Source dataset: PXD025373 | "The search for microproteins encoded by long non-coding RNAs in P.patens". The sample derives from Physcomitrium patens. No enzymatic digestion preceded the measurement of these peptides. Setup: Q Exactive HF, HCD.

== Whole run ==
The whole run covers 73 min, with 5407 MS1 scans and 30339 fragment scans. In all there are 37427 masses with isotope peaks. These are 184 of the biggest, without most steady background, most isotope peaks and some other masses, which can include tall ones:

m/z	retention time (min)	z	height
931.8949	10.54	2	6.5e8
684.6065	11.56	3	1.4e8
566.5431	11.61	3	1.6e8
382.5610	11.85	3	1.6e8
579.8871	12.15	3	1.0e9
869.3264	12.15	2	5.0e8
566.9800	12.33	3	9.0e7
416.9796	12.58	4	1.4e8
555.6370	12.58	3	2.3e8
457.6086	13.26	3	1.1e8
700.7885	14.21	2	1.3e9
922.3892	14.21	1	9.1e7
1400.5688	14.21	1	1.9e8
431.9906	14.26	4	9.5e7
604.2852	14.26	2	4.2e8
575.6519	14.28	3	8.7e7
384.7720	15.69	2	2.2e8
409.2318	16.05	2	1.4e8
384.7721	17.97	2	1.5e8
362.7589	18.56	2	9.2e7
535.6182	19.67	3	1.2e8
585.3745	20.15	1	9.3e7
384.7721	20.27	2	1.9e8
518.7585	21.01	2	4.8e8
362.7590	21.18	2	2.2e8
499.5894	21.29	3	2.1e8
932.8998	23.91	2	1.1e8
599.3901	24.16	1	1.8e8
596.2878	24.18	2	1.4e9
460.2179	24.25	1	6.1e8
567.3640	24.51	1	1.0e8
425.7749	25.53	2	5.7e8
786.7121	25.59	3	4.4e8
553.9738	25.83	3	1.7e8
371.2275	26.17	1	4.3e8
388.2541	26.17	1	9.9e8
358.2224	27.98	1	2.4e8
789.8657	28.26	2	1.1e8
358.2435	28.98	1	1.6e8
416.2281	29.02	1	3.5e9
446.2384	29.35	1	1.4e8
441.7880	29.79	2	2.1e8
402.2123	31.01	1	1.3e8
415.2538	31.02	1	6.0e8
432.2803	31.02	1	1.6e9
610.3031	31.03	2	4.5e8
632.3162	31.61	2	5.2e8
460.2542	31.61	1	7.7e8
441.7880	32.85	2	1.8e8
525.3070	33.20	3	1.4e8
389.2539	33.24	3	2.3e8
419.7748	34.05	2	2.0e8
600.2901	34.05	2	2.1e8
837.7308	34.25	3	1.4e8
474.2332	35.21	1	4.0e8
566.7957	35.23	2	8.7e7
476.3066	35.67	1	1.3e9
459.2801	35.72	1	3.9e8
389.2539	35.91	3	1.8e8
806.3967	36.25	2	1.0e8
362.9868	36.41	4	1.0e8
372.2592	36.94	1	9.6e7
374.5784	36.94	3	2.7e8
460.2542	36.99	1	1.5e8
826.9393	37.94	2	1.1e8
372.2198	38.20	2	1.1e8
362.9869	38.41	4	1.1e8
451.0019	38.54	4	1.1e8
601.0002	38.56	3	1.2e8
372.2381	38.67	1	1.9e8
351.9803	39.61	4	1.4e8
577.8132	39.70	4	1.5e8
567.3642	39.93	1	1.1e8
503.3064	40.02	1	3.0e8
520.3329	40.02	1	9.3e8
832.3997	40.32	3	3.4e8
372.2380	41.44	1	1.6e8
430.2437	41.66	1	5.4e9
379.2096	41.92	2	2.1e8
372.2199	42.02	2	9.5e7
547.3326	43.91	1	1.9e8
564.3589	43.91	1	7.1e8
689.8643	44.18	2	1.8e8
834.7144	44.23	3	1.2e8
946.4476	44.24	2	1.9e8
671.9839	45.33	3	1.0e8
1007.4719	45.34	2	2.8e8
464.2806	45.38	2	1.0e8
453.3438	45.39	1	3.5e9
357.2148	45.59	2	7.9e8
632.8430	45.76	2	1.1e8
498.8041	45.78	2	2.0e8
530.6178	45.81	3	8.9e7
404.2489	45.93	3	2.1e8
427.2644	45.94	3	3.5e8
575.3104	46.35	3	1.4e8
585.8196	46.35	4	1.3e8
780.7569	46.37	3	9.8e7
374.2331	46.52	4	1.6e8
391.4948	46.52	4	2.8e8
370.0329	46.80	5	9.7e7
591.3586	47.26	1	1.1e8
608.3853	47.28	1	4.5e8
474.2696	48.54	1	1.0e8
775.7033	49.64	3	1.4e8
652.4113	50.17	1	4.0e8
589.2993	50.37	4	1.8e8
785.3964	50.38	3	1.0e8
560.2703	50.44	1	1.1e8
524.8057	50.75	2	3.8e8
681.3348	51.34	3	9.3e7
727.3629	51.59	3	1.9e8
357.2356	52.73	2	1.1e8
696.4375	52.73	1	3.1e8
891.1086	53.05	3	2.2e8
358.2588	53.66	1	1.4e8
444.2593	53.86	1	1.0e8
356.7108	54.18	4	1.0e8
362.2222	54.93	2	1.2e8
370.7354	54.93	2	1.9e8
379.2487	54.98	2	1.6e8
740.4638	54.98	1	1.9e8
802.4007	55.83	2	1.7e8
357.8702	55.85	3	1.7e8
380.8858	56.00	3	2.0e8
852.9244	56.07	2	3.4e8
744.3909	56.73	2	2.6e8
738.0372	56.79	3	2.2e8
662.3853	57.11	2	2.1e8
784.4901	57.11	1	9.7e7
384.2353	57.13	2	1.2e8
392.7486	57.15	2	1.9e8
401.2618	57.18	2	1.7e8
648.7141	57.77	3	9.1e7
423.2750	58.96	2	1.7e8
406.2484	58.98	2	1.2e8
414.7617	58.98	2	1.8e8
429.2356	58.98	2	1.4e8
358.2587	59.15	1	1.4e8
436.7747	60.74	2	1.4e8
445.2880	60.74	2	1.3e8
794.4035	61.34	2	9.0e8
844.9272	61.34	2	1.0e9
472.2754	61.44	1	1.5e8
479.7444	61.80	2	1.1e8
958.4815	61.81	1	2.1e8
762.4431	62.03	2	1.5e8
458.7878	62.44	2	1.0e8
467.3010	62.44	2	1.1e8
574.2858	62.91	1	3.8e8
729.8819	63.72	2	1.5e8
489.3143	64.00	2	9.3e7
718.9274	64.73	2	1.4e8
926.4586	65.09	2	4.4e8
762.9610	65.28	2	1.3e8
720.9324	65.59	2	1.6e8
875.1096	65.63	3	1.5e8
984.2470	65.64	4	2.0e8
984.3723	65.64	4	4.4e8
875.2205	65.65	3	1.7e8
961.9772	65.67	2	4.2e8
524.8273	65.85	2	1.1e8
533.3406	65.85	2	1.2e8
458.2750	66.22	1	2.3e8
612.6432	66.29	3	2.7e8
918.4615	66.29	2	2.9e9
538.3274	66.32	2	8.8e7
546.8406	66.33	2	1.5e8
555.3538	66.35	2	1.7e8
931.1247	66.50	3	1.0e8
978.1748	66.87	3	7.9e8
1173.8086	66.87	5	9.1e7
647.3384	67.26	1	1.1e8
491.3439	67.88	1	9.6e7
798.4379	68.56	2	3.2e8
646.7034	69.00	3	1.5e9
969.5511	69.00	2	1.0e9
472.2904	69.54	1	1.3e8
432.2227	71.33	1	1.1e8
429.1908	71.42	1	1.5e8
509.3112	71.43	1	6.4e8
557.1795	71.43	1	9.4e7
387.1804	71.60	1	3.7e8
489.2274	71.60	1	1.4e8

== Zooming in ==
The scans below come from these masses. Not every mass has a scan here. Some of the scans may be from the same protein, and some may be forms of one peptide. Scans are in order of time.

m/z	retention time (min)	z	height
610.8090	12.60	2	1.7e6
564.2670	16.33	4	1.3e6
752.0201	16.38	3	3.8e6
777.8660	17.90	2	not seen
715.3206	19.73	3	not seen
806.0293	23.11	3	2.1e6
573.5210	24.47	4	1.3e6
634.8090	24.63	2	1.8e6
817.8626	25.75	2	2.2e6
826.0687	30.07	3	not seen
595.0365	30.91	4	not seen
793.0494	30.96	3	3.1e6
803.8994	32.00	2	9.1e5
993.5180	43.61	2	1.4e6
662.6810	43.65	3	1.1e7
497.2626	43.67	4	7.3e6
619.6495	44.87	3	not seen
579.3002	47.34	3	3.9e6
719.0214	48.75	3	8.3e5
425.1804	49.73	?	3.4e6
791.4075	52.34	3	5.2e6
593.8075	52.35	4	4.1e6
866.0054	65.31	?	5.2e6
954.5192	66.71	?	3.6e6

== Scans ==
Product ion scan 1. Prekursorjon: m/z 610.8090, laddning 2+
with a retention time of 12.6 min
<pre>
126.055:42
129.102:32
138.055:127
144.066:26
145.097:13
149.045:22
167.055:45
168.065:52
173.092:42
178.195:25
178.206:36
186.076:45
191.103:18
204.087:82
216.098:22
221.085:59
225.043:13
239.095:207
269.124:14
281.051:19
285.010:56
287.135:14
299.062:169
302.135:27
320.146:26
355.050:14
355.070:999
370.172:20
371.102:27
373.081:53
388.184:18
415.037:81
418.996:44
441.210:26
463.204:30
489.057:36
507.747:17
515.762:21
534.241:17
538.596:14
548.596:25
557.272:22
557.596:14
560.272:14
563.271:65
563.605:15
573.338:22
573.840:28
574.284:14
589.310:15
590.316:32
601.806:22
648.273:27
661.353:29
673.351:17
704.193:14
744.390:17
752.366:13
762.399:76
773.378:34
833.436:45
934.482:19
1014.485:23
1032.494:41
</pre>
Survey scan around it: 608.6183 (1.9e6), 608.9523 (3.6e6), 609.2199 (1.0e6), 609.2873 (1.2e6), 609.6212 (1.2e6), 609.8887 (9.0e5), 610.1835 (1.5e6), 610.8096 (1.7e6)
Peak assignments: a2 (145.097) | b2 (173.092) | b3-H2O (269.124) | b3 (287.135) | b4-H2O (370.172) | b4 (388.184) | b5-H2O (441.210) | b11-H2O^2 (507.747) | y11-H2O^2 (515.762) | b6 (560.272) | y6 (590.316) | parent-H2O^2 (601.806) | y7 (661.353) | y8-H2O (744.390) | y8 (762.399) | y9 (833.436) | y10 (934.482) | b11-H2O (1014.485) | b11 (1032.494)
Candidate: ATNTATAAKDSVA - 0.99
Source protein: Uncharacterized protein (LOC112275912, A0A2K1IJ93)

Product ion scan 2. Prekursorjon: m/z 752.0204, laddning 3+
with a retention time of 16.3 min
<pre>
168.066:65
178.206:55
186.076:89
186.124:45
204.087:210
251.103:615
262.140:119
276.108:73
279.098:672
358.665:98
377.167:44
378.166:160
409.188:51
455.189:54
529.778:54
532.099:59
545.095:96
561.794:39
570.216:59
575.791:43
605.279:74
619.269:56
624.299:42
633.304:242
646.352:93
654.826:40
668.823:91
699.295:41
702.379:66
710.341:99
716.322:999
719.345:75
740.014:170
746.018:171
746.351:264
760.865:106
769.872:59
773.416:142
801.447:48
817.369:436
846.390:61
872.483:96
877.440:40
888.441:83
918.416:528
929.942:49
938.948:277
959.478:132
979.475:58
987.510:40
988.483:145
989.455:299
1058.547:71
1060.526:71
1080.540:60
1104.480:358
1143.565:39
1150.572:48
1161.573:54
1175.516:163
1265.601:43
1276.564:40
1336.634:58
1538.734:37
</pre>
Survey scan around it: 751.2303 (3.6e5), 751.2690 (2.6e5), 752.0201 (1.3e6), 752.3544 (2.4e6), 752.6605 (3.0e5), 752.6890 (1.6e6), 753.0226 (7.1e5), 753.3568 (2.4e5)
Peak assignments: int GK (186.124) | a2 (251.103) | y2 (262.140) | b2 (279.098) | y6^2 (358.665) | y3 (377.167) | b3 (378.166) | y7^2 (409.188) | int PNQD (455.189) | int PNQDD (570.216) | b11^2 (575.791) | y5 (619.269) | b12-H2O^2 (624.299) | b12^2 (633.304) | b13^2 (668.823) | y6-NH3 (699.295) | b14-H2O^2 (710.341) | y6 (716.322) | b14^2 (719.345) | parent-H2O^3 (746.018) | parent-NH3^3 (746.351) | b15-H2O^2 (760.865) | b15^2 (769.872) | y7 (817.369) | y16^2 (846.390) | b8 (877.440) | y8 (918.416) | y18-H2O^2 (929.942) | y18^2 (938.948) | y19-H2O^2 (979.475) | y19^2 (988.483) | y9 (989.455) | y10 (1104.480) | b11 (1150.572) | y11 (1175.516) | b12 (1265.601) | y12 (1276.564) | b13 (1336.634) | b15 (1538.734)
Candidate: DYVGKAKDTTADATTPNQDDK - 0.99
Source protein: Uncharacterized protein (LOC112275912, A0A2K1IJ93)

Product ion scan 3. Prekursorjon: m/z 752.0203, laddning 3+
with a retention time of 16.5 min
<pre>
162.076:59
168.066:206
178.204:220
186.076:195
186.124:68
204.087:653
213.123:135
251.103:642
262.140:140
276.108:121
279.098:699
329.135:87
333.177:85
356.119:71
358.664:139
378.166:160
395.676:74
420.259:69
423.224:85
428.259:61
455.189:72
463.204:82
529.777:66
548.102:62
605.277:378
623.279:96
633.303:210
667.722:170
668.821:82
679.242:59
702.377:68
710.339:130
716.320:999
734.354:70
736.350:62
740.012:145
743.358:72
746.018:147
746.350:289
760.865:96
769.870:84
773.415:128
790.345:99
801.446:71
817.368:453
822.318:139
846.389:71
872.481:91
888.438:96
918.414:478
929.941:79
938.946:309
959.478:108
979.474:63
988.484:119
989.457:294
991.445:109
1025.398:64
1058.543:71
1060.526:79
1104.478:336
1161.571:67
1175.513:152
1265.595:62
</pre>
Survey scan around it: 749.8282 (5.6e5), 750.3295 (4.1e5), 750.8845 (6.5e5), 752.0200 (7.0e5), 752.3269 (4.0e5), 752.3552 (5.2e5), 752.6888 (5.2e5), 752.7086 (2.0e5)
The same precursor as scan 2 and at about the same time. The peaks in common include that scan's y7, y8, y9, y10, y11, y16^2, y18^2 and y19^2.
Peak assignments: int GK (186.124) | a2 (251.103) | y2 (262.140) | b2 (279.098) | y6^2 (358.664) | b3 (378.166) | int PNQD (455.189) | b12^2 (633.303) | b13^2 (668.821) | b14-H2O^2 (710.339) | y6 (716.320) | parent-H2O^3 (746.018) | parent-NH3^3 (746.350) | b15-H2O^2 (760.865) | b15^2 (769.870) | y7 (817.368) | y16^2 (846.389) | y8 (918.414) | y18-H2O^2 (929.941) | y18^2 (938.946) | y19-H2O^2 (979.474) | y19^2 (988.484) | y9 (989.457) | y10 (1104.478) | y11 (1175.513) | b12 (1265.595)
Candidate: DYVGKAKDTTADATTPNQDDK - 0.99
Source protein: Uncharacterized protein (LOC112275912, A0A2K1IJ93)

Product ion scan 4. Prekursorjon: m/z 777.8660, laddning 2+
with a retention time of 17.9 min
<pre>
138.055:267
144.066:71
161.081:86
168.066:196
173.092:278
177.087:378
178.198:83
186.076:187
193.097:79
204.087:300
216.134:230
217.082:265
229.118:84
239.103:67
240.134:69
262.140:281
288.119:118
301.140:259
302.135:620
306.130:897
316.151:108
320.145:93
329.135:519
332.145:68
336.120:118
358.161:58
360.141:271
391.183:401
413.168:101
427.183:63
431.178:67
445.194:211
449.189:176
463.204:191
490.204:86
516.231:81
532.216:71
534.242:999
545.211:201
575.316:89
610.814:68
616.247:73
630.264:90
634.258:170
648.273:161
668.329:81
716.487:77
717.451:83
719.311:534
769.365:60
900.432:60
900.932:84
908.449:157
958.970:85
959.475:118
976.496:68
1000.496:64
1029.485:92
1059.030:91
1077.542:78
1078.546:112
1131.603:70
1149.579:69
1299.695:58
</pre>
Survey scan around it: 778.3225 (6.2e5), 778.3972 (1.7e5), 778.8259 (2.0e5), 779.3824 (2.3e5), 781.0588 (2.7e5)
Peak assignments: a2 (193.097) | b3 (336.120) | parent-NH3^2 (769.365) | y9-NH3 (959.475) | y9 (976.496) | y10 (1077.542)
Candidate: GYDAATDAKDTVAEK - 0.60
Source protein: Uncharacterized protein (LOC112275912, A0A2K1IJ93), if the peptide is right

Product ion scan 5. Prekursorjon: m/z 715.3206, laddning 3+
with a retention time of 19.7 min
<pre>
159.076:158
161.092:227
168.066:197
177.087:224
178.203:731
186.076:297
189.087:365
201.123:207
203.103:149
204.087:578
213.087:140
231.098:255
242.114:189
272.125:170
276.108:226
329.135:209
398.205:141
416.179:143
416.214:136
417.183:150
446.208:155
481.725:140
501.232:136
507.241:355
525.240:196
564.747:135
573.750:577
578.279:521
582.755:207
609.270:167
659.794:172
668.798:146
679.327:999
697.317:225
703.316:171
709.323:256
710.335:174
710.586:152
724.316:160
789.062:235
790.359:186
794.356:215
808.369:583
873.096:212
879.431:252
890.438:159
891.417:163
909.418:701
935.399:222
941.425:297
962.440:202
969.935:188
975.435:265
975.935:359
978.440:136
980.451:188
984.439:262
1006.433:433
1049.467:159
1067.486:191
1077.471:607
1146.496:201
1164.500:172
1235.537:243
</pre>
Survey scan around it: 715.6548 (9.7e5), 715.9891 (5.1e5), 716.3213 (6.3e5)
Peak assignments: y2-H2O (159.076) | a2 (161.092) | y2 (177.087) | b2 (189.087) | int TT (203.103) | int TE-H2O (213.087) | int TE (231.098) | b3-H2O (272.125) | int DTAK (416.214) | y9-H2O^2 (446.208) | y10-H2O^2 (481.725) | y5 (507.241) | y11-H2O^2 (525.240) | b12-H2O^2 (573.750) | y6 (578.279) | b12^2 (582.755) | b13-H2O^2 (609.270) | b14-H2O^2 (659.794) | b14^2 (668.798) | y7 (679.327) | parent-H2O^3 (709.323) | b15-H2O^2 (724.316) | y8-H2O (790.359) | y8 (808.369) | y9 (909.418) | b9 (935.399) | y10-H2O (962.440) | b20-H2O^2 (975.435) | b20-H2O^2 iso1 (975.935) | y20^2 (978.440) | y10 (980.451) | b20^2 (984.439) | b10 (1006.433) | y11-H2O (1049.467) | y11 (1067.486) | b11 (1077.471) | b12-H2O (1146.496) | b12 (1164.500) | b13 (1235.537)
Candidate: STTDTAKDDAASATETAKDSTG - 0.99
Source protein: Uncharacterized protein (LOC112275912, A0A2K1IJ93)

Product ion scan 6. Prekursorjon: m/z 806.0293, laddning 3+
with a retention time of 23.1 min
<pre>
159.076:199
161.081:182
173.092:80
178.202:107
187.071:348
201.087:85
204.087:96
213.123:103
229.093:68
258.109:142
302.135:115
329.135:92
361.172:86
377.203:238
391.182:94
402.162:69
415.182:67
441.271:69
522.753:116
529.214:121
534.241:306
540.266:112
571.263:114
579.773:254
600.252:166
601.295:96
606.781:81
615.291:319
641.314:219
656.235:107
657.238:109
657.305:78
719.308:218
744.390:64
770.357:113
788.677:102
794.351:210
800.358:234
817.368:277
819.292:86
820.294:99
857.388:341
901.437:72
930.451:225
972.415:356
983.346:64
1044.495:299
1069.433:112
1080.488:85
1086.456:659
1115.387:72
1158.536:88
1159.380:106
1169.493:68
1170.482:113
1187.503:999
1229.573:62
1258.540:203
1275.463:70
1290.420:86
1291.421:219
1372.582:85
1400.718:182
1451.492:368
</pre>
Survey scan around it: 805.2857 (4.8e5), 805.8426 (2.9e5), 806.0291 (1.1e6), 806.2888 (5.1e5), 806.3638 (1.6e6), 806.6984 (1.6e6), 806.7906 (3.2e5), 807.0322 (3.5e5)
Peak assignments: a2 (159.076) | int AT (173.092) | b2 (187.071) | int NN (229.093) | b3 (258.109) | y3 (377.203) | b5 (402.162) | b11^2 (522.753) | y4 (540.266) | b12-NH3^2 (571.263) | b12^2 (579.773) | b7 (601.295) | b13-NH3^2 (606.781) | b13^2 (615.291) | y5 (641.314) | b14-NH3^2 (657.305) | y6 (770.357) | y14^2 (800.358) | b9 (817.368) | y7 (857.388) | b10 (930.451) | y8 (972.415) | b11 (1044.495) | y9-NH3 (1069.433) | y9 (1086.456) | b12 (1158.536) | y10-H2O (1169.493) | y10-NH3 (1170.482) | y10 (1187.503) | b13 (1229.573) | y11 (1258.540) | y12 (1372.582)
Candidate: DAAGSKASELNNATNDSETYTEK - 0.99
Source protein: Uncharacterized protein (LOC112275912, A0A2K1IJ93)

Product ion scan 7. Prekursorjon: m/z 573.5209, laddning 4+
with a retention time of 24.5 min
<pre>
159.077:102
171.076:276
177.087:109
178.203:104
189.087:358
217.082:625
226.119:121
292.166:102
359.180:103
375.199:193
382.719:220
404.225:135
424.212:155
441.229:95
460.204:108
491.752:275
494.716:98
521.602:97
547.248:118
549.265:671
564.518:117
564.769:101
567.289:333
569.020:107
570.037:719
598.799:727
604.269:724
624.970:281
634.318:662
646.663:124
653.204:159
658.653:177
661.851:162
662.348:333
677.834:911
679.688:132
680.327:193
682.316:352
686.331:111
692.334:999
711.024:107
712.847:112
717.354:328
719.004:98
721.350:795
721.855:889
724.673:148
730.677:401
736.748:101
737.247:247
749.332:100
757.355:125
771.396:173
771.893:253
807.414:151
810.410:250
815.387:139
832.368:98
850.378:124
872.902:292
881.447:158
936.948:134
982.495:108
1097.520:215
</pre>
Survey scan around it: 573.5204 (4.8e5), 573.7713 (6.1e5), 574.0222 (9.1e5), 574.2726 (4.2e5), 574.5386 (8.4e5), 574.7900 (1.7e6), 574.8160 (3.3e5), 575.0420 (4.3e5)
Peak assignments: int SA (159.077) | a2 (189.087) | b2 (217.082) | y4 (404.225) | y8^2 (441.229) | b9-H2O^2 (460.204) | y9^2 (491.752) | y10^2 (549.265) | y5 (567.289) | parent-H2O^4 (569.020) | y11^2 (598.799) | y18^3 (624.970) | y12^2 (634.318) | y19^3 (658.653) | y13^2 (677.834) | y6 (682.316) | y20^3 (692.334) | y14^2 (721.350) | y14^2 iso1 (721.855) | y21^3 (730.677) | b7 (749.332) | y7 (810.410) | y16^2 (815.387) | b8-H2O (832.368) | b8 (850.378) | y17^2 (872.902) | y8 (881.447) | y18^2 (936.948) | y9 (982.495) | y10 (1097.520)
Candidate: TDTTKDSTSSAVDTAKDYGTRA - 0.99
Source protein: Uncharacterized protein (LOC112275912, A0A2K1IJ93)

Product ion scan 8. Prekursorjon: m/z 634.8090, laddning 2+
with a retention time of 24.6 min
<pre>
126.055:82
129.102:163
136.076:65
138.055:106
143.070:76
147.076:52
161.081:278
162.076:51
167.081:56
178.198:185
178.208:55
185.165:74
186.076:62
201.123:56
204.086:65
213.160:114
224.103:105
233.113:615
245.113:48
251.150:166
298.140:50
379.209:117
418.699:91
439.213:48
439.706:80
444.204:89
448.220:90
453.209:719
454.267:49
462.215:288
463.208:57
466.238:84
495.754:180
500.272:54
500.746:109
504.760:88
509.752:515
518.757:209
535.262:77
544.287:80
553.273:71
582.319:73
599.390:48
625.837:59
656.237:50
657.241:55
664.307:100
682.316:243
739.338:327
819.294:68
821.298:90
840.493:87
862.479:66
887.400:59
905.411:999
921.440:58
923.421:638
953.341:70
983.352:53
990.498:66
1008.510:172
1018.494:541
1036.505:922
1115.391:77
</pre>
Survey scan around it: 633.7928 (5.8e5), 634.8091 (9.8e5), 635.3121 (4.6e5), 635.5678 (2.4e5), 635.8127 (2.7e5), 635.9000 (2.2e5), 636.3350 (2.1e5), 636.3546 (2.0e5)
Peak assignments: int LV-CO (185.165) | int SL (201.123) | int LV (213.160) | y2 (233.113) | b2 (251.150) | b3 (379.209) | b8^2 (418.699) | b9-H2O^2 (453.209) | b9^2 (462.215) | b4 (466.238) | b10-H2O^2 (509.752) | b10^2 (518.757) | b5-H2O (535.262) | b5 (553.273) | b6-H2O (664.307) | b6 (682.316) | b7 (739.338) | b9-H2O (905.411) | b9 (923.421) | a10 (1008.510) | b10-H2O (1018.494) | b10 (1036.505)
Candidate: LHQSSEGPSLVD - 0.99
Source protein: Uncharacterized protein (LOC112275912, A0A2K1IJ93)

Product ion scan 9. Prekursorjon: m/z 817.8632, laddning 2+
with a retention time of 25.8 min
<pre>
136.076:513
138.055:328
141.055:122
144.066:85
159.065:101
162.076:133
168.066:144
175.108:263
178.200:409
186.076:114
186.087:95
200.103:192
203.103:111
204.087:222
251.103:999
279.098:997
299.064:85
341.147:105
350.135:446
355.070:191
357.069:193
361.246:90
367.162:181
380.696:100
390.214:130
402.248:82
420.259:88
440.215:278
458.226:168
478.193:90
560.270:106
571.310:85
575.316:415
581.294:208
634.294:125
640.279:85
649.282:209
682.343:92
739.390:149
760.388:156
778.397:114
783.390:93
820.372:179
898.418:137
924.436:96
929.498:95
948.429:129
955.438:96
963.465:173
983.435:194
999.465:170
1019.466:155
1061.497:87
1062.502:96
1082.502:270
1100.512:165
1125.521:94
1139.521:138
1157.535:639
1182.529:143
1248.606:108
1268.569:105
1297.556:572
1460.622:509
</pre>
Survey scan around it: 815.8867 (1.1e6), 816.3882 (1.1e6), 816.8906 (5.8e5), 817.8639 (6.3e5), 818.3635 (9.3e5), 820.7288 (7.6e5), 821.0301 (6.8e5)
Peak assignments: imm. Y (136.076) | y2 (175.108) | int QG (186.087) | int AQ (200.103) | int TT (203.103) | a2 (251.103) | b2 (279.098) | b3 (350.135) | b4 (478.193) | y5 (581.294) | y12-H2O^2 (634.294) | b12-H2O^2 (640.279) | b12^2 (649.282) | y6 (682.343) | y7 (783.390) | y8 (898.418) | y9 (999.465) | y10-H2O (1082.502) | y10 (1100.512) | y11-H2O (1139.521) | y11 (1157.535) | b11 (1182.529) | y12-NH3 (1268.569) | b12 (1297.556) | b13 (1460.622)
Candidate: DYAQGTTDTTKDYVG - 0.99
Source protein: Uncharacterized protein (LOC112275912, A0A2K1IJ93)

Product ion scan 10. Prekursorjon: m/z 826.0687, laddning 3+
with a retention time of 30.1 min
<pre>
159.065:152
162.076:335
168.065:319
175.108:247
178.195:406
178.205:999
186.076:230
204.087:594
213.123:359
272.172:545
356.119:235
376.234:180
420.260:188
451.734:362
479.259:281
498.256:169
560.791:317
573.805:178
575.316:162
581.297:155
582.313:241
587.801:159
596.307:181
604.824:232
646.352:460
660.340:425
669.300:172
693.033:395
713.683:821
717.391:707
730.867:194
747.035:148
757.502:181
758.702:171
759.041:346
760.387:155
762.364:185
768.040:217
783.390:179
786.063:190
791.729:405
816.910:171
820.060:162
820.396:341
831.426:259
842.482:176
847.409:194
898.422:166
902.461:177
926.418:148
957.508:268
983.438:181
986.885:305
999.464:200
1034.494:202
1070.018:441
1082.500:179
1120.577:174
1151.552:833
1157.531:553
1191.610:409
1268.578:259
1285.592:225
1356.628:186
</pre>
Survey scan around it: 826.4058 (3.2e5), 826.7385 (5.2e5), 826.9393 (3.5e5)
Against scan 9, the neutral mass is about 841.47 Da heavier. Recurring here: scan 9's y2, y5, y7, y8, y9 and y11. Shifted by that mass, divided by the ion's charge: that scan's b2 to 1120.577 (b10 here), b3 to 1191.610 (b11 here), b12^2 to 1070.018 (b20^2 here).
Peak assignments: y2 (175.108) | b9^2 (479.259) | b10^2 (560.791) | y5 (581.297) | b11-NH3^2 (587.801) | b11^2 (596.307) | b12^2 (660.340) | y7 (783.390) | parent-H2O^3 (820.060) | parent-NH3^3 (820.396) | b8 (842.482) | b16^2 (847.409) | y8 (898.422) | b9 (957.508) | y9 (999.464) | b20^2 (1070.018) | y10-H2O (1082.500) | b10 (1120.577) | b21^2 (1151.552) | y11 (1157.531) | b11 (1191.610) | y12 (1285.592) | y13 (1356.628)
Candidate: TRAKNTVADYAQGTTDTTKDYVG - 0.99
Source protein: Uncharacterized protein (LOC112275912, A0A2K1IJ93)

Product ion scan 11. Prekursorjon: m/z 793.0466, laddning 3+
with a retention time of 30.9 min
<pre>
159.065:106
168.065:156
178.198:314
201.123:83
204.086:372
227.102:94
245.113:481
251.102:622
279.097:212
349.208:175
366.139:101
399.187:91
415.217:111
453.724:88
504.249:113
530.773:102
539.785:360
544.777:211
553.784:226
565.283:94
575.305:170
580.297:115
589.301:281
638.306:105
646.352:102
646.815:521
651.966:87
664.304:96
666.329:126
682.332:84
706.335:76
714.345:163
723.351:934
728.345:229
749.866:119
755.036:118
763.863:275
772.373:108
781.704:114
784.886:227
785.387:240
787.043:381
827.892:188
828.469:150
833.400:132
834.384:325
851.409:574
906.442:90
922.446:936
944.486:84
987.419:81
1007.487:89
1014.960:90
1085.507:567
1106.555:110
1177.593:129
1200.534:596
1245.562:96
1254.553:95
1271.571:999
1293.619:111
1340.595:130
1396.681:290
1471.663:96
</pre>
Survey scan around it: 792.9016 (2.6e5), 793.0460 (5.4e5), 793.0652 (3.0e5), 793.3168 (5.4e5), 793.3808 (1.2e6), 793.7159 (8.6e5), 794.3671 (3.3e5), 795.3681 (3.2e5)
Peak assignments: int TV (201.123) | a2 (251.102) | b2 (279.097) | y3 (349.208) | b8^2 (453.724) | b9^2 (504.249) | b10-H2O^2 (544.777) | b10^2 (553.784) | y5 (565.283) | b11-H2O^2 (580.297) | b11^2 (589.301) | b12-NH3^2 (638.306) | b12^2 (646.815) | b6 (664.304) | y6 (666.329) | y7 (723.351) | b13^2 (728.345) | b14^2 (763.863) | parent-H2O^3 (787.043) | b15^2 (827.892) | y8-H2O (833.400) | y8-NH3 (834.384) | y8 (851.409) | b8 (906.442) | y9 (922.446) | b9 (1007.487) | b19^2 (1014.960) | y10 (1085.507) | b10 (1106.555) | b11 (1177.593) | y11 (1200.534) | y12-NH3 (1254.553) | y12 (1271.571)
Candidate: DYGTRAKNTVADYAQGTTDTTK - 0.99
Source protein: Uncharacterized protein (LOC112275912, A0A2K1IJ93)

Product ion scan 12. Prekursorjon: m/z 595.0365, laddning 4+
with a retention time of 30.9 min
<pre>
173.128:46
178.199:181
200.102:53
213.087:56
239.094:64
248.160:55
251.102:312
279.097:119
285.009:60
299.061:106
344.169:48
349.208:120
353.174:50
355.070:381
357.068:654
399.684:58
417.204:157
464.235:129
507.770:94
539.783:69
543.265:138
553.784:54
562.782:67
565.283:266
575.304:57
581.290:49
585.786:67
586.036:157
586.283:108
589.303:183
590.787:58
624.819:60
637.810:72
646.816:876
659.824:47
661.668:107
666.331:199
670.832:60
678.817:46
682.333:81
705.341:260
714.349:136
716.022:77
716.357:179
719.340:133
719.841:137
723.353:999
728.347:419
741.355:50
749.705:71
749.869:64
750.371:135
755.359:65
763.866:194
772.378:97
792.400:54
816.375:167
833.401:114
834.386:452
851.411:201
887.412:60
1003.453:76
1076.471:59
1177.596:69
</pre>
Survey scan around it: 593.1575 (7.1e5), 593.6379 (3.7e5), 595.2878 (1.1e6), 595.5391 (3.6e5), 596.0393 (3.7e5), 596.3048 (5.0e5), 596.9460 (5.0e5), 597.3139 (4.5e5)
Same neutral mass as scan 11, in a different charge state and at about the same time. Shared peaks include scan 11's b12^2, b13^2, b14^2, y3, y5, y6, y7 and y8.
Peak assignments: int AQ (200.102) | y2 (248.160) | a2 (251.102) | b2 (279.097) | y3 (349.208) | y7-H2O^2 (353.174) | y8-H2O^2 (417.204) | y4 (464.235) | y10^2 (543.265) | b10^2 (553.784) | y5 (565.283) | b11^2 (589.303) | parent-NH3^4 (590.787) | b12-H2O^2 (637.810) | b12^2 (646.816) | y6 (666.331) | y7-H2O (705.341) | b13-H2O^2 (719.340) | b13-H2O^2 iso1 (719.841) | y7 (723.353) | b13^2 (728.347) | b14-NH3^2 (755.359) | b14^2 (763.866) | b7 (792.400) | y8-H2O (833.401) | y8-NH3 (834.386) | y8 (851.411) | b11 (1177.596)
Candidate: DYGTRAKNTVADYAQGTTDTTK - 0.99
Source protein: Uncharacterized protein (LOC112275912, A0A2K1IJ93)

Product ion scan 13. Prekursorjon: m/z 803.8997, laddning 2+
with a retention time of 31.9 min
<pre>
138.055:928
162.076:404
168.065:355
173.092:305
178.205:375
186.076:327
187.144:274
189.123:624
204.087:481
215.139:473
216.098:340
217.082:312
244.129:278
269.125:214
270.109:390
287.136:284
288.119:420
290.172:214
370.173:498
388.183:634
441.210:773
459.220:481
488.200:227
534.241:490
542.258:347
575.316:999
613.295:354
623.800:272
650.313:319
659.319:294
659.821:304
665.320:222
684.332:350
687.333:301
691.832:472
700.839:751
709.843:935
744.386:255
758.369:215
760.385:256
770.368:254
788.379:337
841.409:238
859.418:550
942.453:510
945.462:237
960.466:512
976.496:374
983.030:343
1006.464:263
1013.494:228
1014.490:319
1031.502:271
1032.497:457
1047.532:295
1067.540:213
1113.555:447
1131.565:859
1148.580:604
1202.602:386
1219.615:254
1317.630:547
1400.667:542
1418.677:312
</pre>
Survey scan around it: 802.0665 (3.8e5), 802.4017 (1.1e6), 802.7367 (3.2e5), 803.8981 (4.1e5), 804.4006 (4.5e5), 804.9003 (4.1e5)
Against scan 1, this peptide measures about 386.18 Da heavier. The peaks in common include scan 1's b2, b3, b4 and b11. Shifted by that mass: that scan's y6 to 976.496 (y10 here), y7 to 1047.532 (y11 here), y8 to 1148.580 (y12 here), y9 to 1219.615 (y13 here).
Peak assignments: b2 (173.092) | int TL-CO (187.144) | y2 (189.123) | int TL (215.139) | int TN (216.098) | int DT (217.082) | int KD (244.129) | b3-H2O (269.125) | b3-NH3 (270.109) | b3 (287.136) | int ADT (288.119) | y3 (290.172) | b4-H2O (370.173) | b4 (388.183) | b5-H2O (441.210) | b5 (459.220) | b6-H2O (542.258) | b7-H2O (613.295) | b14-H2O^2 (650.313) | b14^2 (659.319) | b14^2 iso1 (659.821) | b8-H2O (684.332) | b15-H2O^2 (700.839) | b15^2 (709.843) | b10 (945.462) | y10 (976.496) | b11-H2O (1014.490) | b11 (1032.497) | y11 (1047.532) | b12-H2O (1113.555) | b12 (1131.565) | y12 (1148.580) | b13 (1202.602) | y13 (1219.615) | b14 (1317.630) | b15-H2O (1400.667) | b15 (1418.677)
Candidate: ATNTATAAKDSVADTLG - 0.99
Source protein: Uncharacterized protein (LOC112275912, A0A2K1IJ93)

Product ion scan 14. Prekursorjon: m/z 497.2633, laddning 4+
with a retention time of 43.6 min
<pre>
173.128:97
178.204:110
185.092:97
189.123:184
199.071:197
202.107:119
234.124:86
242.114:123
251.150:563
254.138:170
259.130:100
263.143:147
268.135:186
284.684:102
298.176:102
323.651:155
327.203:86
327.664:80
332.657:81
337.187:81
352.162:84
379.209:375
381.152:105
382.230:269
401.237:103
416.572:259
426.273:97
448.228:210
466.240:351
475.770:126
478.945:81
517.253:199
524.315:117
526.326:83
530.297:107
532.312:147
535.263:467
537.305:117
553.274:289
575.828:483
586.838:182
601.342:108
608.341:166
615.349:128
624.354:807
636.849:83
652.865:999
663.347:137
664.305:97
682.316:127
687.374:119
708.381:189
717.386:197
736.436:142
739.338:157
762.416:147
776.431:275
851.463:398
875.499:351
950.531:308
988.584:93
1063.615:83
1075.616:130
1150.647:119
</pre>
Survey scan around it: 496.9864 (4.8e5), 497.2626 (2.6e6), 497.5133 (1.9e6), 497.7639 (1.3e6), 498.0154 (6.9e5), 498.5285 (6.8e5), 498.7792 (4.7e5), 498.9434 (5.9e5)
Relative to scan 8, the neutral mass is about 717.42 Da heavier. Shared peaks include that scan's b2, b3, b4, b5, b6 and b7. Shifted by that mass: scan 8's y2 to 950.531 (y9 here).
Peak assignments: int PS (185.092) | y2 (189.123) | int GPS (242.114) | b2 (251.150) | b5-H2O^2 (268.135) | int PSL (298.176) | b6-H2O^2 (332.657) | b3 (379.209) | y12^3 (416.572) | b4-H2O (448.228) | b4 (466.240) | y9^2 (475.770) | y10^2 (532.312) | b5-H2O (535.263) | y5 (537.305) | b5 (553.274) | y11^2 (575.828) | y6 (608.341) | y12-H2O^2 (615.349) | y12^2 (624.354) | y13^2 (652.865) | b6-H2O (664.305) | b6 (682.316) | y14-H2O^2 (708.381) | y14^2 (717.386) | y7 (736.436) | b7 (739.338) | y8 (851.463) | y9 (950.531) | y10 (1063.615) | y11 (1150.647)
Candidate: LHQSSEGPSLVDKAKGYLG - 0.99
Source protein: Uncharacterized protein (LOC112275912, A0A2K1IJ93)

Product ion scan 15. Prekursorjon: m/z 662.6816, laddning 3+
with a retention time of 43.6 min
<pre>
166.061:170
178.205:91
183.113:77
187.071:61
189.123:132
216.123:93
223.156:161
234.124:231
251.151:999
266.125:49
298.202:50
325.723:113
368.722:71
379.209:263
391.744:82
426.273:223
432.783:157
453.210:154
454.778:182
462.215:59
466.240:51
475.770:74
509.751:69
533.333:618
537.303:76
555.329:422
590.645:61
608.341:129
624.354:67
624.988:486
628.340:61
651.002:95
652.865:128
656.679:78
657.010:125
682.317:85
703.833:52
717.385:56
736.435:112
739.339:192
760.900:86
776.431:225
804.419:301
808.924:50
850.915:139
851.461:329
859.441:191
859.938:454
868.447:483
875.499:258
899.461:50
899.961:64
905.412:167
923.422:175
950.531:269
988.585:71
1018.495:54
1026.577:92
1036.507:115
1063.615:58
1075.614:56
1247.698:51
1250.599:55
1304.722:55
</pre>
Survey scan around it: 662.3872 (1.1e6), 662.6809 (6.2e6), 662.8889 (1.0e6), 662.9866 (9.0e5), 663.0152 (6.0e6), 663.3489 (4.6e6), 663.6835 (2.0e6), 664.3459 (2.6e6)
Same neutral mass as scan 14, at another charge and at about the same time. Recurring here: scan 14's y7, y8, y9, y9^2, y10, y12^2, y13^2 and y14^2.
Peak assignments: int EG (187.071) | y2 (189.123) | a2 (223.156) | b2 (251.151) | int HQ (266.125) | y7^2 (368.722) | b3 (379.209) | b9-H2O^2 (453.210) | b9^2 (462.215) | b4 (466.240) | y9^2 (475.770) | b10-H2O^2 (509.751) | y5 (537.303) | y6 (608.341) | y12^2 (624.354) | y18^3 (624.988) | y13^2 (652.865) | parent-H2O^3 (656.679) | parent-NH3^3 (657.010) | b6 (682.317) | y14^2 (717.385) | y7 (736.435) | b7 (739.339) | y15^2 (760.900) | y16^2 (804.419) | b16-H2O^2 (808.924) | y8 (851.461) | y17-H2O^2 (859.441) | y17-NH3^2 (859.938) | y17^2 (868.447) | b17^2 (899.461) | b17^2 iso1 (899.961) | b9-H2O (905.412) | b9 (923.422) | y9 (950.531) | b10-H2O (1018.495) | b10 (1036.507) | y10 (1063.615) | y12 (1247.698) | b12 (1250.599) | y13 (1304.722)
Candidate: LHQSSEGPSLVDKAKGYLG - 0.99
Source protein: Uncharacterized protein (LOC112275912, A0A2K1IJ93)

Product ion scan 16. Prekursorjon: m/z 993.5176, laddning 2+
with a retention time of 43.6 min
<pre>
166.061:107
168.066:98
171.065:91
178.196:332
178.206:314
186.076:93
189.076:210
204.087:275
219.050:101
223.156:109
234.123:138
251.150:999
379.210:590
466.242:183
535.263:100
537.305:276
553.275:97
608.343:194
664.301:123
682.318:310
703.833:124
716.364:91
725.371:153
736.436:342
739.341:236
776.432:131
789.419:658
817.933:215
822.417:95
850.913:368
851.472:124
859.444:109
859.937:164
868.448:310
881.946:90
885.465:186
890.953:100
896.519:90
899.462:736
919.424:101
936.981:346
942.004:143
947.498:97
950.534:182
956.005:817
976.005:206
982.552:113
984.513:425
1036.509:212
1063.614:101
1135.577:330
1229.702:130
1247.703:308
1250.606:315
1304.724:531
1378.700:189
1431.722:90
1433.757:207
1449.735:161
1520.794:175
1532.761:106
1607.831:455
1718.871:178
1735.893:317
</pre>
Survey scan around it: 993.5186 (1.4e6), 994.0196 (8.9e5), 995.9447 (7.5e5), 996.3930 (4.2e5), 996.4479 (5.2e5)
Same neutral mass as scan 15, in a different charge state and at about the same time. Recurring here: that scan's y6, y7, y8, y9, y10, y12, y13 and y17^2.
Peak assignments: a2 (223.156) | b2 (251.150) | b3 (379.210) | b4 (466.242) | b5-H2O (535.263) | y5 (537.305) | b5 (553.275) | y6 (608.343) | b6-H2O (664.301) | b6 (682.318) | b14-H2O^2 (716.364) | b14^2 (725.371) | y7 (736.436) | b7 (739.341) | b15^2 (789.419) | b16^2 (817.933) | y8 (851.472) | y17-H2O^2 (859.444) | y17-NH3^2 (859.937) | y17^2 (868.448) | b17-NH3^2 (890.953) | b17^2 (899.462) | y18^2 (936.981) | b18-NH3^2 (947.498) | y9 (950.534) | b18^2 (956.005) | parent-H2O^2 (984.513) | b10 (1036.509) | y10 (1063.614) | b11 (1135.577) | y12-H2O (1229.702) | y12 (1247.703) | b12 (1250.606) | y13 (1304.724) | b13 (1378.700) | b14-H2O (1431.722) | y14 (1433.757) | b14 (1449.735) | y15 (1520.794) | y16 (1607.831) | y17-NH3 (1718.871) | y17 (1735.893)
Candidate: LHQSSEGPSLVDKAKGYLG - 0.99
Source protein: Uncharacterized protein (LOC112275912, A0A2K1IJ93)

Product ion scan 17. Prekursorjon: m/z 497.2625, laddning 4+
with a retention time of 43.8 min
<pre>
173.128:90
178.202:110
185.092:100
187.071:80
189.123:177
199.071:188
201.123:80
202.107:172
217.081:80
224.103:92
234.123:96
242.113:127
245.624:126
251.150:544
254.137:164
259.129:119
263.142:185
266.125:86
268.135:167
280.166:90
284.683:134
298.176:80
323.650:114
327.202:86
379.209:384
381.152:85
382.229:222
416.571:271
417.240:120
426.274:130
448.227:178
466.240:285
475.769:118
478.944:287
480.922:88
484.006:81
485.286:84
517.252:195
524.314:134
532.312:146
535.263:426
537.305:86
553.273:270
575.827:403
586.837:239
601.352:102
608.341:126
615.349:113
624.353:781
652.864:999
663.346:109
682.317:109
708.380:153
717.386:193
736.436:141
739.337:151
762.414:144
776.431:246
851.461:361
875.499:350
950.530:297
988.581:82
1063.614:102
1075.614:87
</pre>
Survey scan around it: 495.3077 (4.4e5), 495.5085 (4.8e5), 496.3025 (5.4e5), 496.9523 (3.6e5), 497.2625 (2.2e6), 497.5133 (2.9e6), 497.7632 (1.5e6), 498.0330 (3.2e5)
Same neutral mass as scan 16, at another charge and at about the same time. Shared peaks include that scan's b6, b7, y5, y6, y7, y8, y9 and y10.
Peak assignments: int SL-CO (173.128) | int PS (185.092) | int EG (187.071) | y2 (189.123) | int SE-H2O (199.071) | int SL (201.123) | int SE (217.081) | int GPS-H2O (224.103) | int GPS (242.113) | b2 (251.150) | int HQ (266.125) | b5-H2O^2 (268.135) | int PSL-H2O (280.166) | int PSL (298.176) | b3 (379.209) | y12^3 (416.571) | b4-H2O (448.227) | b4 (466.240) | y9^2 (475.769) | y10^2 (532.312) | b5-H2O (535.263) | y5 (537.305) | b5 (553.273) | y11^2 (575.827) | y6 (608.341) | y12-H2O^2 (615.349) | y12^2 (624.353) | y13^2 (652.864) | b6 (682.317) | y14-H2O^2 (708.380) | y14^2 (717.386) | y7 (736.436) | b7 (739.337) | y8 (851.461) | y9 (950.530) | y10 (1063.614)
Candidate: LHQSSEGPSLVDKAKGYLG - 0.99
Source protein: Uncharacterized protein (LOC112275912, A0A2K1IJ93)

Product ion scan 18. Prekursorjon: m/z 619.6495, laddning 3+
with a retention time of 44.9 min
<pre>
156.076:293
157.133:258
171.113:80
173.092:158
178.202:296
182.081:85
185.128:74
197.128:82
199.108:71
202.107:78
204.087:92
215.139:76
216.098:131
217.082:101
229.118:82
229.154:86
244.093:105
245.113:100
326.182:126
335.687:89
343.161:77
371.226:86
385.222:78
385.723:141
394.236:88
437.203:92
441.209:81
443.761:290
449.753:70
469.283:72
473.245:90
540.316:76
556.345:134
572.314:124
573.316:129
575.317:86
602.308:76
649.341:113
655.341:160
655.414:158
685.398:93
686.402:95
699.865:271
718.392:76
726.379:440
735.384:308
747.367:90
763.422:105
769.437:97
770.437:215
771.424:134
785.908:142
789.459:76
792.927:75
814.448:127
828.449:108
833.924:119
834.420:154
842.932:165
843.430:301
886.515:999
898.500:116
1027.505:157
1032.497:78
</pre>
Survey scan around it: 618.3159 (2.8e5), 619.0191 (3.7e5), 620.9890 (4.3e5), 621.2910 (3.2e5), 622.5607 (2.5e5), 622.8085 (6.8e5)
Relative to scan 13, this peptide measures about 250.14 Da heavier. The peaks in common include that scan's b2 and b11. Shifted by that mass: scan 13's y3 to 540.316 (y5 here).
Peak assignments: y1 (156.076) | b2 (173.092) | y3 (326.182) | b5-H2O (441.209) | y5 (540.316) | y13^2 (649.341) | y6 (655.341) | y14^2 (699.865) | y7 (726.379) | y15^2 (735.384) | y16^2 (785.908) | y17-H2O^2 (833.924) | y17-NH3^2 (834.420) | y17^2 (842.932) | y17^2 iso1 (843.430) | y10 (1027.505) | b11 (1032.497)
Candidate: ATNTATAAKDSVADTLGLH - 0.99
Source protein: Uncharacterized protein (LOC112275912, A0A2K1IJ93)

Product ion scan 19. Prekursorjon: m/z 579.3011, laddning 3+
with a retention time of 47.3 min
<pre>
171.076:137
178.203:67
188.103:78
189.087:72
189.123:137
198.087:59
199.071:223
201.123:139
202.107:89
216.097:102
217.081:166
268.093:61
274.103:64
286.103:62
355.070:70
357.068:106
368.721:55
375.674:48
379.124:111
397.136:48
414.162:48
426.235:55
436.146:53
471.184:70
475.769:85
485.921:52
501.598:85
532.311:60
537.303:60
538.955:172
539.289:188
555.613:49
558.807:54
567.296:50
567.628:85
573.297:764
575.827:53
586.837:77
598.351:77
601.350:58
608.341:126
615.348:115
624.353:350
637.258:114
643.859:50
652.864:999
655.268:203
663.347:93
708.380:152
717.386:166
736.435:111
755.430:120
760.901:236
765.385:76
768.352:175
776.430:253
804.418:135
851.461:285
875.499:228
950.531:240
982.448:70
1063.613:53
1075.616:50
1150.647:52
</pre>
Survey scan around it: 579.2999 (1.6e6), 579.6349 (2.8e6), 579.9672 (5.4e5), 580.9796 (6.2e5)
Compared with scan 16, this peptide measures about 250.14 Da lighter. Recurring here: that scan's y5, y6, y7, y8, y9 and y10. Moved by the same mass: scan 16's b4 to 216.097 (b2 here).
Peak assignments: a2 (188.103) | int SE-CO (189.087) | y2 (189.123) | b2-H2O (198.087) | b2-NH3 (199.071) | int SL (201.123) | b2 (216.097) | int SE (217.081) | int SEG (274.103) | b3-NH3 (286.103) | y7^2 (368.721) | b4-H2O (414.162) | y8^2 (426.235) | b5-H2O (471.184) | y9^2 (475.769) | y10^2 (532.311) | y5 (537.303) | parent-H2O^3 (573.297) | y11^2 (575.827) | y6 (608.341) | y12-H2O^2 (615.348) | y12^2 (624.353) | y13-H2O^2 (643.859) | y13^2 (652.864) | b7-H2O (655.268) | y14-H2O^2 (708.380) | y14^2 (717.386) | y7 (736.435) | y15^2 (760.901) | b15-H2O^2 (765.385) | b8-H2O (768.352) | y16^2 (804.418) | y8 (851.461) | y9 (950.531) | b10-H2O (982.448) | y10 (1063.613) | y11 (1150.647)
Candidate: QSSEGPSLVDKAKGYLG - 0.99
Source protein: Uncharacterized protein (LOC112275912, A0A2K1IJ93)

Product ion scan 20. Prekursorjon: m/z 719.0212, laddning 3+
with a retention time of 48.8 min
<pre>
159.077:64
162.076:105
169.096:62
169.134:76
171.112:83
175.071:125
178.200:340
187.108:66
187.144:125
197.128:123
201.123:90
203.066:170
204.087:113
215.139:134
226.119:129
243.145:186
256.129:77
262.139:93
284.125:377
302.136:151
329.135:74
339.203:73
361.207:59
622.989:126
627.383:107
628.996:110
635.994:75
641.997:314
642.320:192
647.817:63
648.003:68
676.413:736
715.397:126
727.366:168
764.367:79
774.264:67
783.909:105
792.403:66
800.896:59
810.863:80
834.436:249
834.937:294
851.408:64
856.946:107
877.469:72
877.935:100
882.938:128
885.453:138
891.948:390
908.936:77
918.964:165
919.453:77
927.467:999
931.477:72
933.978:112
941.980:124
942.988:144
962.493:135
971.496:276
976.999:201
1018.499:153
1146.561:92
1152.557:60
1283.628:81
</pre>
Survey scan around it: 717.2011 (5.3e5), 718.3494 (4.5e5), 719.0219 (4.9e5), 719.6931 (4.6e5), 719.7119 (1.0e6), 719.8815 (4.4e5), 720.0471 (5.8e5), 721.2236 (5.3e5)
Peak assignments: int SV-H2O (169.096) | int VA (171.112) | a2 (175.071) | int SV (187.108) | int TL-CO (187.144) | int TL-H2O (197.128) | int SL (201.123) | b2 (203.066) | int TL (215.139) | y2 (262.139) | b3-H2O (284.125) | b3 (302.136) | y3 (361.207) | y12^2 (642.320) | y7 (715.397) | y14^2 (727.366) | y15^2 (783.909) | y16^2 (834.436) | y16^2 iso1 (834.937) | y17-H2O^2 (882.938) | y17^2 (891.948) | y18-NH3^2 (918.964) | y18^2 (927.467) | y9 (931.477) | y19^2 (976.999) | y10 (1018.499) | y11 (1146.561) | y12 (1283.628)
Candidate: DSVADTLGLHQSSEGPSLVDK - 0.99
Source protein: Uncharacterized protein (LOC112275912, A0A2K1IJ93)

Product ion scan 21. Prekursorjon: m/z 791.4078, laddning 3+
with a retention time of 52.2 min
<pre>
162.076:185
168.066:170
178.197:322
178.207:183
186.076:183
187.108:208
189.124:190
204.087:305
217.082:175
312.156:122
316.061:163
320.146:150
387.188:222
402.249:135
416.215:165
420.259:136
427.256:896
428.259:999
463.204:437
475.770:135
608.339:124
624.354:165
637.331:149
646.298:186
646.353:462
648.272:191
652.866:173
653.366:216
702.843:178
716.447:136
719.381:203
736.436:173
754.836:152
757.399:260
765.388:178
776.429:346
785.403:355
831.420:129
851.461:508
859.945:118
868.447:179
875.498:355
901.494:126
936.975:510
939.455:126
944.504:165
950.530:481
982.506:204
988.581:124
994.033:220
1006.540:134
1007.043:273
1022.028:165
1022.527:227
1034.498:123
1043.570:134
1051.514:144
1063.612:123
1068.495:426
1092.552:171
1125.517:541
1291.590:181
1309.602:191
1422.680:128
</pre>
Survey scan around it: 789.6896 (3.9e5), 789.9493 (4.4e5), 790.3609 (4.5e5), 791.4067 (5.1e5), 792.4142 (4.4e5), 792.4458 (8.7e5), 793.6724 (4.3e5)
Against scan 14, the neutral mass is about 386.18 Da heavier. Recurring here: that scan's y6, y7, y8, y9, y9^2, y10, y12^2 and y13^2. Shifted by that mass: that scan's b2 to 637.331 (b6 here), b3 to 765.388 (b7 here), b5 to 939.455 (b9 here), b6 to 1068.495 (b10 here), b7 to 1125.517 (b11 here).
Peak assignments: y2 (189.124) | b2 (217.082) | b3-H2O (312.156) | b4 (387.188) | y9^2 (475.770) | y6 (608.339) | y12^2 (624.354) | b6 (637.331) | b13-H2O^2 (646.298) | y13^2 (652.866) | y13^2 iso1 (653.366) | b14-H2O^2 (702.843) | y21^3 (719.381) | y7 (736.436) | b7 (765.388) | parent-H2O^3 (785.403) | y8 (851.461) | y17^2 (868.447) | y18^2 (936.975) | b9 (939.455) | y9 (950.530) | b19^2 (982.506) | y20^2 (1022.028) | y20^2 iso1 (1022.527) | y10 (1063.612) | b10 (1068.495) | b21^2 (1092.552) | b11 (1125.517) | b13-H2O (1291.590) | b13 (1309.602) | b14 (1422.680)
Candidate: DTLGLHQSSEGPSLVDKAKGYLG - 0.99
Source protein: Uncharacterized protein (LOC112275912, A0A2K1IJ93)

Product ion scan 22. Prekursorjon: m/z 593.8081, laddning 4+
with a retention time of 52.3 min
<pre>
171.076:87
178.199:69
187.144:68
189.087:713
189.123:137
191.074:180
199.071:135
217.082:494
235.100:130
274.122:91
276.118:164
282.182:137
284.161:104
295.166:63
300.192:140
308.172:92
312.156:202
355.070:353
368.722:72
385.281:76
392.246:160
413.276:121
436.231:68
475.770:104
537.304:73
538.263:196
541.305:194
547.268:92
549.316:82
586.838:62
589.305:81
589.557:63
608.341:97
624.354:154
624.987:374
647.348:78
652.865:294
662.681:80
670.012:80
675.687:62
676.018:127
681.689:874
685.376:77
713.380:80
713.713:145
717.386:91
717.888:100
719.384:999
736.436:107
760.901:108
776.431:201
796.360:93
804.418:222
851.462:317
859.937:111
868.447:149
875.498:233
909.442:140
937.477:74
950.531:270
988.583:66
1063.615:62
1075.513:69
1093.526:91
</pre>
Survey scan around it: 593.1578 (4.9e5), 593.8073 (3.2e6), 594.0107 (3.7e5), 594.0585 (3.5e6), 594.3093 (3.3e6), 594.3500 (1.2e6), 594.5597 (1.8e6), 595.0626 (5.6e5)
The same neutral mass as scan 21, at another charge and at about the same time. Shared peaks include scan 21's y8, y9, y9^2, y10, y12^2, y13^2, y17^2 and y21^3.
Peak assignments: a2 (189.087) | y2 (189.123) | b2-H2O (199.071) | b2 (217.082) | int SLV-H2O (282.182) | int SLV (300.192) | int GLH (308.172) | b3-H2O (312.156) | y7^2 (368.722) | int GLHQ (436.231) | y9^2 (475.770) | y5 (537.304) | parent-H2O^4 (589.305) | parent-NH3^4 (589.557) | y6 (608.341) | y12^2 (624.354) | y18^3 (624.987) | y13^2 (652.865) | y19^3 (662.681) | y20^3 (681.689) | y14^2 (717.386) | y14^2 iso1 (717.888) | y21^3 (719.384) | y7 (736.436) | y15^2 (760.901) | y16^2 (804.418) | y8 (851.462) | y17-NH3^2 (859.937) | y17^2 (868.447) | y9 (950.531) | y10 (1063.615)
Candidate: DTLGLHQSSEGPSLVDKAKGYLG - 0.99
Source protein: Uncharacterized protein (LOC112275912, A0A2K1IJ93)

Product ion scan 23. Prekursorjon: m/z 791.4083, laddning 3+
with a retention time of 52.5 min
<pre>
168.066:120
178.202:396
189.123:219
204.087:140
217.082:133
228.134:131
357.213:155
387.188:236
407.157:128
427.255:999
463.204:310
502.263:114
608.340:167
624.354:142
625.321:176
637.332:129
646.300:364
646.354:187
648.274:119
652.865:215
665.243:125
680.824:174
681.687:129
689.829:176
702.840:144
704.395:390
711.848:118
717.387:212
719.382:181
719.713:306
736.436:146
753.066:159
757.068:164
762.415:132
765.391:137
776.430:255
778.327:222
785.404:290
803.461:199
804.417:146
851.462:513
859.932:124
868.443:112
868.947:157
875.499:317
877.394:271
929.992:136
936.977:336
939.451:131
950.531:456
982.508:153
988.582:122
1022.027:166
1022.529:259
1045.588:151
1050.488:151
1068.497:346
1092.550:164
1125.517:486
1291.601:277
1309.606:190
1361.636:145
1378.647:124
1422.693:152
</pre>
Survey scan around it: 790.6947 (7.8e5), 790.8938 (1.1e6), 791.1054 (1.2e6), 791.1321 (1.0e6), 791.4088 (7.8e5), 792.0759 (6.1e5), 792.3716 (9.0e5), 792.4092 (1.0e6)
Same neutral mass as scan 22, in a different charge state and at about the same time. Shared peaks include scan 22's y9, y12^2, y13^2, y14^2, y16^2, y17^2, y20^3 and y21^3.
Peak assignments: y2 (189.123) | b2 (217.082) | b4 (387.188) | y6 (608.340) | y12^2 (624.354) | b6 (637.332) | b13-H2O^2 (646.300) | y13^2 (652.865) | y20^3 (681.687) | b14-H2O^2 (702.840) | b14^2 (711.848) | y14^2 (717.387) | y21^3 (719.382) | y21^3 iso1 (719.713) | y7 (736.436) | y22^3 (753.066) | b7 (765.391) | parent-H2O^3 (785.404) | y16^2 (804.417) | y8 (851.462) | y17-NH3^2 (859.932) | y17^2 (868.443) | y17^2 iso1 (868.947) | y18^2 (936.977) | b9 (939.451) | y9 (950.531) | b19^2 (982.508) | y20^2 (1022.027) | y20^2 iso1 (1022.529) | b10-H2O (1050.488) | b10 (1068.497) | b21^2 (1092.550) | b11 (1125.517) | b13-H2O (1291.601) | b13 (1309.606) | b14 (1422.693)
Candidate: DTLGLHQSSEGPSLVDKAKGYLG - 0.99
Source protein: Uncharacterized protein (LOC112275912, A0A2K1IJ93)

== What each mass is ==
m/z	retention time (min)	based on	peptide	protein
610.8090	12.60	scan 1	ATNTATAAKDSVA	Uncharacterized protein (A0A2K1IJ93)
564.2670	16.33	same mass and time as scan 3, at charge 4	DYVGKAKDTTADATTPNQDDK	Uncharacterized protein (A0A2K1IJ93)
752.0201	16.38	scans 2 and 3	DYVGKAKDTTADATTPNQDDK	Uncharacterized protein (A0A2K1IJ93)
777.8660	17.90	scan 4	GYDAATDAKDTVAEK (uncertain)	Uncharacterized protein (A0A2K1IJ93), if the peptide is right
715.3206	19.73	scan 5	STTDTAKDDAASATETAKDSTG	Uncharacterized protein (A0A2K1IJ93)
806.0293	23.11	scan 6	DAAGSKASELNNATNDSETYTEK	Uncharacterized protein (A0A2K1IJ93)
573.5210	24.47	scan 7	TDTTKDSTSSAVDTAKDYGTRA	Uncharacterized protein (A0A2K1IJ93)
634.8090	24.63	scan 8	LHQSSEGPSLVD	Uncharacterized protein (A0A2K1IJ93)
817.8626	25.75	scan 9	DYAQGTTDTTKDYVG	Uncharacterized protein (A0A2K1IJ93)
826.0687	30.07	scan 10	TRAKNTVADYAQGTTDTTKDYVG	Uncharacterized protein (A0A2K1IJ93)
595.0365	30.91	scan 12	DYGTRAKNTVADYAQGTTDTTK	Uncharacterized protein (A0A2K1IJ93)
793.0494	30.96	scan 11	DYGTRAKNTVADYAQGTTDTTK	Uncharacterized protein (A0A2K1IJ93)
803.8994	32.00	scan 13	ATNTATAAKDSVADTLG	Uncharacterized protein (A0A2K1IJ93)
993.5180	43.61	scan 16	LHQSSEGPSLVDKAKGYLG	Uncharacterized protein (A0A2K1IJ93)
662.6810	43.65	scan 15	LHQSSEGPSLVDKAKGYLG	Uncharacterized protein (A0A2K1IJ93)
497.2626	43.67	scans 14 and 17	LHQSSEGPSLVDKAKGYLG	Uncharacterized protein (A0A2K1IJ93)
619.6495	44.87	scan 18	ATNTATAAKDSVADTLGLH	Uncharacterized protein (A0A2K1IJ93)
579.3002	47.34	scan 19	QSSEGPSLVDKAKGYLG	Uncharacterized protein (A0A2K1IJ93)
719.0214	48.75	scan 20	DSVADTLGLHQSSEGPSLVDK	Uncharacterized protein (A0A2K1IJ93)
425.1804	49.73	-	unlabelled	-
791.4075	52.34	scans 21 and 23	DTLGLHQSSEGPSLVDKAKGYLG	Uncharacterized protein (A0A2K1IJ93)
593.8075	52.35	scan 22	DTLGLHQSSEGPSLVDKAKGYLG	Uncharacterized protein (A0A2K1IJ93)
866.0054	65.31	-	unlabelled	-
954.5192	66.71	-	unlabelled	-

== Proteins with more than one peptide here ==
- Scans 1, 2, 3, 5, 6, 7, 8, 9, 10, 11, 12, 13, 14, 15, 16, 17, 18, 19, 20, 21, 22 and 23: 15 peptides of Uncharacterized protein (LOC112275912, A0A2K1IJ93). These scans cover residues 273-331, 343-364 and 378-436 of its 516 residues. Scan 4 may belong here too.